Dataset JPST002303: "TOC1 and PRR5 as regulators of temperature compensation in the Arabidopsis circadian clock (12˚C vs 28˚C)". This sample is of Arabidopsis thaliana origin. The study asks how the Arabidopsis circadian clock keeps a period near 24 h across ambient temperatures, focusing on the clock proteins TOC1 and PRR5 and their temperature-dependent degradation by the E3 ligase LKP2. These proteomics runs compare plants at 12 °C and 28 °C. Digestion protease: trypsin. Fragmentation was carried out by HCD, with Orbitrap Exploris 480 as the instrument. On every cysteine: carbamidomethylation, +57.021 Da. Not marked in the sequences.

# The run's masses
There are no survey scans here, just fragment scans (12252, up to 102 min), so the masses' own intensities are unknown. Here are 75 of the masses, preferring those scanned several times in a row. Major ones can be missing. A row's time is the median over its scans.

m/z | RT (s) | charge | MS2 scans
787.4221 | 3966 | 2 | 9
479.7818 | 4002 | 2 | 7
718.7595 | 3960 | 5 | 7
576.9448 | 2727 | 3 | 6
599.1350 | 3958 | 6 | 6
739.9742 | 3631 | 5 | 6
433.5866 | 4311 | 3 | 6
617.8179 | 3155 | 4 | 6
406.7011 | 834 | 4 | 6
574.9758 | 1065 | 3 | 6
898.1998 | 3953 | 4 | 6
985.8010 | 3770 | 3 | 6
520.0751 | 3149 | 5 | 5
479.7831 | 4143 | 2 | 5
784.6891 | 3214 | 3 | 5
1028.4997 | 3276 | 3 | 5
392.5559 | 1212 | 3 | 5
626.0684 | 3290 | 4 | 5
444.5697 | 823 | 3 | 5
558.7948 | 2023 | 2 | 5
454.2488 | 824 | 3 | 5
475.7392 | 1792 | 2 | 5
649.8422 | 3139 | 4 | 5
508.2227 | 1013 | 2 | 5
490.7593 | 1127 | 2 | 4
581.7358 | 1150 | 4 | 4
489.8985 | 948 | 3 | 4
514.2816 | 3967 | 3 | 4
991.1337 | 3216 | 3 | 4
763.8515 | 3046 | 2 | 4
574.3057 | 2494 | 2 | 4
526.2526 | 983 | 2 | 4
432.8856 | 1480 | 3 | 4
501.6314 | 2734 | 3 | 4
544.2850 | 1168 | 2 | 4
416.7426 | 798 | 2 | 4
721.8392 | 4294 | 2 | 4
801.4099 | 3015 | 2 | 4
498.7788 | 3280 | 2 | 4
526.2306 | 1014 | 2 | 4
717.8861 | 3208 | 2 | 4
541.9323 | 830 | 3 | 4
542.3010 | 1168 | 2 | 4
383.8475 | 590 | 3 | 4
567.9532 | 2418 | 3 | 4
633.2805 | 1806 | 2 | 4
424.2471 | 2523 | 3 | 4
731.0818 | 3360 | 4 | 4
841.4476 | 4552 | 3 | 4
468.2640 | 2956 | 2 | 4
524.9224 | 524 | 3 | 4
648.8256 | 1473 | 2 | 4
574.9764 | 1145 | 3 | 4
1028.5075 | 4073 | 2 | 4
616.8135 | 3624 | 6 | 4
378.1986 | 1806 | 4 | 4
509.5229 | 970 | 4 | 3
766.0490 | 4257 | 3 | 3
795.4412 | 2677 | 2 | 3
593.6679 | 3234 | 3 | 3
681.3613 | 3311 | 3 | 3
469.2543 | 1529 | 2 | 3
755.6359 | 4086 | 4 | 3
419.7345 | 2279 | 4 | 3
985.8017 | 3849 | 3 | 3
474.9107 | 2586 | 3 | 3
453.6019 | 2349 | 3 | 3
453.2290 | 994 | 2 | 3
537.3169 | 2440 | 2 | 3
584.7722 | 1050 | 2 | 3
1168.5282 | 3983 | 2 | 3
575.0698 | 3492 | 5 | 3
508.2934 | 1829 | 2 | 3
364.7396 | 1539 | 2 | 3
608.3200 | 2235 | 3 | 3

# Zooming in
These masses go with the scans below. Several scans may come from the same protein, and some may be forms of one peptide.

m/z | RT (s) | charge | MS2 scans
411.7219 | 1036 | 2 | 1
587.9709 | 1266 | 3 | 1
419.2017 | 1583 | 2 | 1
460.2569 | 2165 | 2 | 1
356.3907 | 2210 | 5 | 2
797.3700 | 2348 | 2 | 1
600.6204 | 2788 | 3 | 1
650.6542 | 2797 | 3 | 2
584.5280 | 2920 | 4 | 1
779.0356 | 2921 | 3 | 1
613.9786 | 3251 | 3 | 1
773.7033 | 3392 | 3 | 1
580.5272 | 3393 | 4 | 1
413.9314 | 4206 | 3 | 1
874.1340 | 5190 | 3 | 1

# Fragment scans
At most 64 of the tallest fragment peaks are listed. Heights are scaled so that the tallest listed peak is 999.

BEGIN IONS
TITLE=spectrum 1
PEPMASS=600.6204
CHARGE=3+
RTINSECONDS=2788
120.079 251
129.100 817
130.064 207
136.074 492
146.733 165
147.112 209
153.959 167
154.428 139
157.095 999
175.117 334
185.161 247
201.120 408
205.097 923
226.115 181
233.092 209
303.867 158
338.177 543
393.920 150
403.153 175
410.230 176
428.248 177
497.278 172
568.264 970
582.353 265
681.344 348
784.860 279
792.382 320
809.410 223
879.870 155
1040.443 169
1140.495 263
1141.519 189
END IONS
Ranked matches:
  TMADKLTDDQITEYR | very strong, 99%
From: Calmodulin-like protein 12 (CML12, P25071)
Explained peaks: 175.117 is y(1)+, 338.177 is y(2)+, 568.264 is y(4)+, 681.344 is y(5)+, 809.410 is y(6)+, 1140.495 is y(9)+, 233.092 is b(2)+, 792.382 is y(6)-NH3+, 205.097 is a(2)+, 136.074 is Y immonium

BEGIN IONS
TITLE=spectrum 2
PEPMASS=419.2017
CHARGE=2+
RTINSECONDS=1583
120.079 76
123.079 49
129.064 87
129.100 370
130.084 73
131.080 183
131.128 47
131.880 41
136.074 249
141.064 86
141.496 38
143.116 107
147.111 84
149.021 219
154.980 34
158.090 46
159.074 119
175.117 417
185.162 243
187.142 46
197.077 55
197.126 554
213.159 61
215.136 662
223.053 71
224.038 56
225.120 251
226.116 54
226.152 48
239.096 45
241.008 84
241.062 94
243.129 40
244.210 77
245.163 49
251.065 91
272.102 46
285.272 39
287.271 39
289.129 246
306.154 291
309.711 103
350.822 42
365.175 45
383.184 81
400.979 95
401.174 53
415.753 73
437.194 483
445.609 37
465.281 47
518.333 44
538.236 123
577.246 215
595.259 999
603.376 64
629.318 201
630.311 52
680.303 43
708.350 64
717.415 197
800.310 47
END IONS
Ranked matches:
  ELGTMMR | very strong, 99%
From: Calmodulin-like protein 12 (CML12, P25071)
Explained peaks: 175.117 is y(1)+, 306.154 is y(2)+, 437.194 is y(3)+, 538.236 is y(4)+, 595.259 is y(5)+, 708.350 is y(6)+, 243.129 is b(2)+, 158.090 is y(1)-NH3+, 289.129 is y(2)-NH3+, 577.246 is y(5)-H2O+, 225.120 is b(2)-H2O+, 383.184 is b(4)-H2O+, 215.136 is a(2)+, 131.080 is internal GT-CO, 141.064 is internal GT-H2O, 159.074 is internal GT

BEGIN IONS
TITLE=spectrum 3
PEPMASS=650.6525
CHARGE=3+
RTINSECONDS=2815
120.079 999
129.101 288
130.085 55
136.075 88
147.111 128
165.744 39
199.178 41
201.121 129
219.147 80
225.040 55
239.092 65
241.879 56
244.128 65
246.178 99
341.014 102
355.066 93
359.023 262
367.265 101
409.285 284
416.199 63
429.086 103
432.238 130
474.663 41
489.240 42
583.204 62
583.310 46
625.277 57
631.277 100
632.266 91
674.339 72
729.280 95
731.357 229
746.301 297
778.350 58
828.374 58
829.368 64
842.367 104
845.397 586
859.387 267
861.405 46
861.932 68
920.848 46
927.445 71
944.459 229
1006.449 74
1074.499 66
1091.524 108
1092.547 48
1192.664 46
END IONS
Ranked matches:
  DLKCDNIFVNGNQGEVK | very strong, 99%
From: Serine/threonine-protein kinase WNK1 (WNK1, Q9CAV6)
Explained peaks: 147.111 is y(1)+, 246.178 is y(2)+, 432.238 is y(4)+, 674.339 is y(6)+, 731.357 is y(7)+, 845.397 is y(8)+, 944.459 is y(9)+, 1091.524 is y(10)+, 861.405 is y(15)++, 632.266 is b(5)+, 746.301 is b(6)+, 859.387 is b(7)+, 1006.449 is b(8)+, 129.101 is y(1)-H2O+, 130.085 is y(1)-NH3+, 828.374 is y(8)-NH3+, 927.445 is y(9)-NH3+, 1074.499 is y(10)-NH3+, 729.280 is b(6)-NH3+, 842.367 is b(7)-NH3+, 201.121 is a(2)+, 120.079 is F immonium

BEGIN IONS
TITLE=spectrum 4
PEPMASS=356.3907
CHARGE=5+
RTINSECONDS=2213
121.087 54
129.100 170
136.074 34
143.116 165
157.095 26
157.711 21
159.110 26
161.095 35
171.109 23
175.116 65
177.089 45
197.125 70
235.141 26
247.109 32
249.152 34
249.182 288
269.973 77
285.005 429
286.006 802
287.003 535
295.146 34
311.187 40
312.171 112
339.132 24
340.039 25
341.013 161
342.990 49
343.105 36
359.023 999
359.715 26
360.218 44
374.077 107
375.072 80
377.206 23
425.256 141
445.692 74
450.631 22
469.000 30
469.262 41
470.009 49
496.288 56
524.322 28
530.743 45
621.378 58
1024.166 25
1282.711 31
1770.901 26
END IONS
Ranked matches:
  GLHYLHSHDPPVIHR | strong, 90%
From: Serine/threonine-protein kinase WNK1 (WNK1, Q9CAV6)
Explained peaks: 175.116 is y(1)+, 312.171 is y(2)+, 425.256 is y(3)+, 524.322 is y(4)+, 621.378 is y(5)+, 311.187 is y(5)++, 359.715 is y(6)++, 171.109 is b(2)+, 530.743 is b(9)++, 295.146 is y(2)-NH3+, 143.116 is a(2)+, 136.074 is Y immonium

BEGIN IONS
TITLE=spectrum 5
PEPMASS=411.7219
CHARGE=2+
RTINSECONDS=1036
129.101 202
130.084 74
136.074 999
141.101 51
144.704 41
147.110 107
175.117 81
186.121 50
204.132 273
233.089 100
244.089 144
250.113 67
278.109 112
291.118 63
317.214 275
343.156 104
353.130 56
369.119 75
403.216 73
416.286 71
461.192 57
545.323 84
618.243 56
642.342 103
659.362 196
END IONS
Ranked matches:
  YNEVLGK | very strong, 99%
From: Serine/threonine-protein kinase WNK1 (WNK1, Q9CAV6) (or a close relative)
Explained peaks: 147.110 is y(1)+, 204.132 is y(2)+, 317.214 is y(3)+, 416.286 is y(4)+, 545.323 is y(5)+, 659.362 is y(6)+, 278.109 is b(2)+, 129.101 is y(1)-H2O+, 130.084 is y(1)-NH3+, 186.121 is y(2)-H2O+, 642.342 is y(6)-NH3+, 250.113 is a(2)+, 244.089 is internal NE, 343.156 is internal NEV, 136.074 is Y immonium

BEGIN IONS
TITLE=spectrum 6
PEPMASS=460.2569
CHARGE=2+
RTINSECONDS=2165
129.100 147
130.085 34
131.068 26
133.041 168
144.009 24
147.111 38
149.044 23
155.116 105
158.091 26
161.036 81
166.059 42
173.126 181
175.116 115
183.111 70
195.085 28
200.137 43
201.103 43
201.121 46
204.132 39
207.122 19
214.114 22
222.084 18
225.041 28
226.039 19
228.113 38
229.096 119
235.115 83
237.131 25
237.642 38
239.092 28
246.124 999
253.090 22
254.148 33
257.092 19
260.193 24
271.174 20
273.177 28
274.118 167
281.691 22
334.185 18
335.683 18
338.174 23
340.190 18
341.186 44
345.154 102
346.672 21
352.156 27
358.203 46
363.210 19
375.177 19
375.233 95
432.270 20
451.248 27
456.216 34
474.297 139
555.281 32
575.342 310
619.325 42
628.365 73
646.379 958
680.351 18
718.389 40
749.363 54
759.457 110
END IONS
Ranked matches:
  CLATVSLR | very strong, 99%
From: Serine/threonine-protein kinase WNK1 (WNK1, Q9CAV6) (or a close relative)
Explained peaks: 175.116 is y(1)+, 375.233 is y(3)+, 474.297 is y(4)+, 575.342 is y(5)+, 646.379 is y(6)+, 759.457 is y(7)+, 274.118 is b(2)+, 345.154 is b(3)+, 158.091 is y(1)-NH3+, 271.174 is y(2)-NH3+, 358.203 is y(3)-NH3+, 628.365 is y(6)-H2O+, 133.041 is a(1)+, 246.124 is a(2)+, 451.248 is precursor-H2O++, 173.126 is internal TV-CO, 183.111 is internal TV-H2O, 201.121 is internal TV
Likely interfering peptide: KKPHVNIGTIGHVDHGK (4+), giving 147.111 is y(1)+, 204.132 is y(2)+, 341.186 is y(3)+, 456.216 is y(4)+, 555.281 is y(5)+, 749.363 is y(7)+

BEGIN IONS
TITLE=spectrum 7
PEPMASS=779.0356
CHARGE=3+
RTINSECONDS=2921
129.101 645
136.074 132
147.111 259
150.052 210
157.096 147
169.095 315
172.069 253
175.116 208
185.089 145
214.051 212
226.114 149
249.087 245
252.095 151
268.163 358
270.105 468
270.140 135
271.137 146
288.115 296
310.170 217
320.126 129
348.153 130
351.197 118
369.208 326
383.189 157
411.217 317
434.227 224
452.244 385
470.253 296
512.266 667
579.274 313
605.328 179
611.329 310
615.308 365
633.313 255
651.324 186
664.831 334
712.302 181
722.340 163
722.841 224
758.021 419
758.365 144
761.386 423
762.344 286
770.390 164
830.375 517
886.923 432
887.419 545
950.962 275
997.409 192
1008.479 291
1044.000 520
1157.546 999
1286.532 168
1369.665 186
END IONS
Ranked matches:
  TM(ox)ADKLTDDQITEYRESFR | strong, 90%
From: Calmodulin-like protein 12 (CML12, P25071)
Explained peaks: 175.116 is y(1)+, 664.831 is y(10)++, 722.340 is y(11)++, 830.375 is y(13)++, 886.923 is y(14)++, 950.962 is y(15)++, 1008.479 is y(16)++, 1044.000 is y(17)++, 249.087 is b(2)+, 320.126 is b(3)+, 185.089 is b(2)-CH4SO+, 136.074 is Y immonium, 722.841 is y(11)++ iso1, 887.419 is y(14)++ iso1

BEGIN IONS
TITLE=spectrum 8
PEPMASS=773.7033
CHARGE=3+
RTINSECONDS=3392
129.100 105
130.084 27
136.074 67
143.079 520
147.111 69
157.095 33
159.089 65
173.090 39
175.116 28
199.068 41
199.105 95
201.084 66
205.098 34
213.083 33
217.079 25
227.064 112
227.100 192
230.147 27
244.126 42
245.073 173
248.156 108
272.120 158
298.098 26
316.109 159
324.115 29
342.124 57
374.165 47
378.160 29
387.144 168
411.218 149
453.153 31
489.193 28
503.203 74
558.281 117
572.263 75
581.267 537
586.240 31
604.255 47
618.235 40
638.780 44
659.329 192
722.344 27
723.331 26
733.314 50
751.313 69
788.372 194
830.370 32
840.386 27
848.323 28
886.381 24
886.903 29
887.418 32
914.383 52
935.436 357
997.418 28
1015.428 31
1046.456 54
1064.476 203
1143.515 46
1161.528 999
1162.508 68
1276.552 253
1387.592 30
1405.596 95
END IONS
Relative to scan 7, the neutral mass is about 16.00 Da lighter. Shared peaks include that scan's y(1)+, y(11)++ and y(13)++.
Ranked matches:
  TMADKLTDDQITEYRESFR | weak, 60%
From: Calmodulin-like protein 12 (CML12, P25071), if the peptide is right
Explained peaks: 175.116 is y(1)+, 722.344 is y(11)++, 830.370 is y(13)++, 840.386 is y(6)-NH3+, 723.331 is b(13)-NH3++, 1064.476 is b(18)-NH3++, 205.098 is a(2)+, 136.074 is Y immonium

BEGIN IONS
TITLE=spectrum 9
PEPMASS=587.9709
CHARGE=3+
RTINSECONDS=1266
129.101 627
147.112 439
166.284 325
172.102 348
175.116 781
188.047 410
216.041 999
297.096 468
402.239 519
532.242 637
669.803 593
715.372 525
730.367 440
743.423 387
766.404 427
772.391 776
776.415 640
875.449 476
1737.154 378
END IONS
Ranked matches:
  ETYRVVNQGQGQVQR | strong, 90%
From: Calmodulin-like protein 12 (CML12, P25071)
Explained peaks: 175.116 is y(1)+, 402.239 is y(3)+, 715.372 is y(6)+, 772.391 is y(7)+, 766.404 is y(13)++, 730.367 is b(13)++, 532.242 is b(4)-H2O+

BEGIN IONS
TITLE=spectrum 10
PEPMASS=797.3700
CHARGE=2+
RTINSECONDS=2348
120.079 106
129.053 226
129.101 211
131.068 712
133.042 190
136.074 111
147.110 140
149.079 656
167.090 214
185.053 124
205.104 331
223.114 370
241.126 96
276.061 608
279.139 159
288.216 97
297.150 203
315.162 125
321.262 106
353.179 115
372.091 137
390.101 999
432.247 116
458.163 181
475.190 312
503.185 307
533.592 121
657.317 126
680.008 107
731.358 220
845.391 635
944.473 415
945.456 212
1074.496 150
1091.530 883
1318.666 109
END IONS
Against scan 3, the neutral mass is about 356.21 Da lighter. Shared peaks include scan 3's y(1)+, y(7)+, y(8)+, y(9)+ and y(10)+. Moved by the same mass: that scan's b(5)+ to 276.061 (b(2)+ here), b(6)+ to 390.101 (b(3)+ here), b(7)+ to 503.185 (b(4)+ here).
Ranked matches:
  CDNIFVNGNQGEVK | very strong, 99%
From: Serine/threonine-protein kinase WNK1 (WNK1, Q9CAV6)
Explained peaks: 147.110 is y(1)+, 731.358 is y(7)+, 845.391 is y(8)+, 944.473 is y(9)+, 1091.530 is y(10)+, 1318.666 is y(12)+, 276.061 is b(2)+, 390.101 is b(3)+, 503.185 is b(4)+, 129.101 is y(1)-H2O+, 657.317 is y(6)-NH3+, 1074.496 is y(10)-NH3+, 372.091 is b(3)-H2O+, 133.042 is a(1)+, 475.190 is a(4)+, 120.079 is F immonium

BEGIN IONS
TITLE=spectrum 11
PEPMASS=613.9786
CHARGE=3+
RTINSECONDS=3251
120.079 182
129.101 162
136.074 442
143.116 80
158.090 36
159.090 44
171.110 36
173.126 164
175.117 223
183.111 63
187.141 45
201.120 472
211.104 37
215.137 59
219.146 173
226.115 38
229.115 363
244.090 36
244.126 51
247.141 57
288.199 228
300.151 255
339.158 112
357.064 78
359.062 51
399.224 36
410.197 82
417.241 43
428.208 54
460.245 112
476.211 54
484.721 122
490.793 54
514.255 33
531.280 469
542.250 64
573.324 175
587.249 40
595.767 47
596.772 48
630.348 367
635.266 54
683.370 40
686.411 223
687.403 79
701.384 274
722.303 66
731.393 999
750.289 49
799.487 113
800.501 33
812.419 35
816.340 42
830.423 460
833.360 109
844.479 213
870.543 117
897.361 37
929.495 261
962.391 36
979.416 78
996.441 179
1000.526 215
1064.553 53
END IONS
Ranked matches:
  VFDKNGDGYITVNELR | very strong, 99%
From: Calmodulin-like protein 12 (CML12, P25071)
Explained peaks: 175.117 is y(1)+, 288.199 is y(2)+, 417.241 is y(3)+, 531.280 is y(4)+, 630.348 is y(5)+, 731.393 is y(6)+, 844.479 is y(7)+, 1064.553 is y(9)+, 247.141 is b(2)+, 833.360 is b(8)+, 158.090 is y(1)-NH3+, 399.224 is y(3)-H2O+, 514.255 is y(4)-NH3+, 816.340 is b(8)-NH3+, 596.772 is b(11)-H2O++, 219.146 is a(2)+, 173.126 is internal TV-CO, 183.111 is internal TV-H2O, 187.141 is internal IT-CO, 201.120 is internal TV, 215.137 is internal IT, 244.090 is internal NE, 244.126 is internal DK, 120.079 is F immonium, 136.074 is Y immonium
Likely interfering peptide: DLAVEGNEIIR (2+), giving 229.115 is b(2)+, 300.151 is b(3)+, 701.384 is y(6)+, 830.423 is y(7)+, 929.495 is y(8)+, 1000.526 is y(9)+

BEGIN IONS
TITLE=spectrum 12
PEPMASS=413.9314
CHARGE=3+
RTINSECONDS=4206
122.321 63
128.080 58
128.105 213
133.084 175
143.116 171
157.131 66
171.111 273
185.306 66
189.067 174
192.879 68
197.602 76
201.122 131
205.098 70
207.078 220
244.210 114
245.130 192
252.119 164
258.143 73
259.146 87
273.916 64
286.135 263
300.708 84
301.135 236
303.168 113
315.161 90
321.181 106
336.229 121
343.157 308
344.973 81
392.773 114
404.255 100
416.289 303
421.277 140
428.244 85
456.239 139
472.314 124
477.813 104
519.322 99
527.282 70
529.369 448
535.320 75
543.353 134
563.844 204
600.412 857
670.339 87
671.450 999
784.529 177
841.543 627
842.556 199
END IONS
Ranked matches:
  IGDLGLAAILRK | very strong, 99%
From: Serine/threonine-protein kinase WNK1 (WNK1, Q9CAV6) (or a close relative)
Explained peaks: 416.289 is y(3)+, 529.369 is y(4)+, 600.412 is y(5)+, 300.708 is y(5)++, 671.450 is y(6)+, 336.229 is y(6)++, 784.529 is y(7)+, 392.773 is y(7)++, 841.543 is y(8)+, 421.277 is y(8)++, 477.813 is y(9)++, 563.844 is y(11)++, 171.111 is b(2)+, 286.135 is b(3)+, 456.239 is b(5)+, 143.116 is a(2)+, 258.143 is a(3)+, 428.244 is a(5)+, 343.157 is internal GDLG

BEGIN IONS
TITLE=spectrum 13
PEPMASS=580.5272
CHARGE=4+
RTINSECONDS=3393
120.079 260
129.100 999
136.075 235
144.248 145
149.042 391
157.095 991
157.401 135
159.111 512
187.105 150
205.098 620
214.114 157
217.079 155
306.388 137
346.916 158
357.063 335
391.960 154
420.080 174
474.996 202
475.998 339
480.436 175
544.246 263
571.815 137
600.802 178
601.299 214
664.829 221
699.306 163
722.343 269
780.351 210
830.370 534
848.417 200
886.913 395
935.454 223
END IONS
Against scan 7, this peptide measures about 16.01 Da lighter. Recurring here: that scan's y(10)++, y(11)++, y(13)++ and y(14)++.
Ranked matches:
  TMADKLTDDQITEYRESFR | strong, 90%
From: Calmodulin-like protein 12 (CML12, P25071)
Explained peaks: 600.802 is y(9)++, 664.829 is y(10)++, 722.343 is y(11)++, 830.370 is y(13)++, 886.913 is y(14)++, 205.098 is a(2)+, 120.079 is F immonium, 136.075 is Y immonium, 601.299 is y(9)++ iso1

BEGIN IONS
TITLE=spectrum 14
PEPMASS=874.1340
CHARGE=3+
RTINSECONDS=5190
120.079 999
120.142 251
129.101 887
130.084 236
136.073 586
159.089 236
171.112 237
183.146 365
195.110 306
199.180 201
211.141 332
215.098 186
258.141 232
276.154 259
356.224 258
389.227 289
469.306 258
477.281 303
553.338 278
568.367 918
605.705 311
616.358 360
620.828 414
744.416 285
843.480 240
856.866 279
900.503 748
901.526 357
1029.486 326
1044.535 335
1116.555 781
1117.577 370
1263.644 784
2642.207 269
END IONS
Ranked matches:
  KAGVLVGTGM(ox)GGLTVFSEGVQNLIEK | strong, 90%
From: 3-oxoacyl-[acyl-carrier-protein] synthase I, chloroplastic (KAS1, P52410)
Explained peaks: 276.154 is y(2)+, 616.358 is y(5)+, 744.416 is y(6)+, 843.480 is y(7)+, 900.503 is y(8)+, 1263.644 is y(11)+, 356.224 is b(4)+, 469.306 is b(5)+, 568.367 is b(6)+, 1044.535 is b(12)+, 129.101 is y(1)-H2O+, 130.084 is y(1)-NH3+, 258.141 is y(2)-H2O+, 120.079 is b(3)-H2O++, 620.828 is b(14)-H2O++, 171.112 is internal GL

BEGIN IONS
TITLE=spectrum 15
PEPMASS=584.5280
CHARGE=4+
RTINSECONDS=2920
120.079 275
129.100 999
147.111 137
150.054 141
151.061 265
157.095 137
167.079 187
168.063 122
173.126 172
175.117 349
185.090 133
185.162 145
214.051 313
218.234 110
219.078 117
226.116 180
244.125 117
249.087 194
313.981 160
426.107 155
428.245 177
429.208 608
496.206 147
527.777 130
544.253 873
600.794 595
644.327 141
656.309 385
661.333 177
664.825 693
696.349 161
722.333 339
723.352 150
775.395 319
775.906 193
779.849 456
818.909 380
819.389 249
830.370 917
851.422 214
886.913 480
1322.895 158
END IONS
The same neutral mass as scan 7, at another charge and at about the same time. Shared peaks include that scan's b(2)+, y(1)+, y(10)++, y(11)++, y(13)++ and y(14)++.
Ranked matches:
  TM(ox)ADKLTDDQITEYRESFR | very strong, 99%
From: Calmodulin-like protein 12 (CML12, P25071)
Explained peaks: 175.117 is y(1)+, 429.208 is y(6)++, 544.253 is y(8)++, 600.794 is y(9)++, 664.825 is y(10)++, 722.333 is y(11)++, 779.849 is y(12)++, 830.370 is y(13)++, 886.913 is y(14)++, 249.087 is b(2)+, 656.309 is y(10)-NH3++, 185.090 is b(2)-CH4SO+, 219.078 is internal M(ox)A, 244.125 is internal DK, 428.245 is internal ADKL, 120.079 is F immonium

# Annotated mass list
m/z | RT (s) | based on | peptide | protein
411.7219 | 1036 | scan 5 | YNEVLGK | WNK1 (or a close relative)
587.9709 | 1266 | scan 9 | ETYRVVNQGQGQVQR | CML12
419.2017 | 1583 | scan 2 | ELGTMMR | CML12
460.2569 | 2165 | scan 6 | CLATVSLR | WNK1 (or a close relative)
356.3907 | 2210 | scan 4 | GLHYLHSHDPPVIHR | WNK1
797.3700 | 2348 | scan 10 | CDNIFVNGNQGEVK | WNK1
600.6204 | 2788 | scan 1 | TMADKLTDDQITEYR | CML12
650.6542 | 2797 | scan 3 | DLKCDNIFVNGNQGEVK | WNK1
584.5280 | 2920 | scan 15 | TM(ox)ADKLTDDQITEYRESFR | CML12
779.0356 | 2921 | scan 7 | TM(ox)ADKLTDDQITEYRESFR | CML12
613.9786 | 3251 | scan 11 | VFDKNGDGYITVNELR | CML12
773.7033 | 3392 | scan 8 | TMADKLTDDQITEYRESFR (uncertain) | CML12, if the peptide is right
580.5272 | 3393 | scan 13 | TMADKLTDDQITEYRESFR | CML12
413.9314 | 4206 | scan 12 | IGDLGLAAILRK | WNK1 (or a close relative)
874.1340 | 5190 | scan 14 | KAGVLVGTGM(ox)GGLTVFSEGVQNLIEK | KAS1

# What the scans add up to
- Scans 1, 2, 7, 9, 11, 13 and 15: 5 peptides of Calmodulin-like protein 12 (CML12, P25071). These scans cover residues 32-38, 89-107, 198-213 and 264-278 of its 324 residues. Scan 8 may belong here too.
- Scans 3, 4, 5, 6, 10 and 12: 6 peptides of Serine/threonine-protein kinase WNK1 (WNK1, Q9CAV6). These scans cover residues 26-32, 137-180 and 262-269 of its 700 residues. 3 of the peptides could also come from a close relative.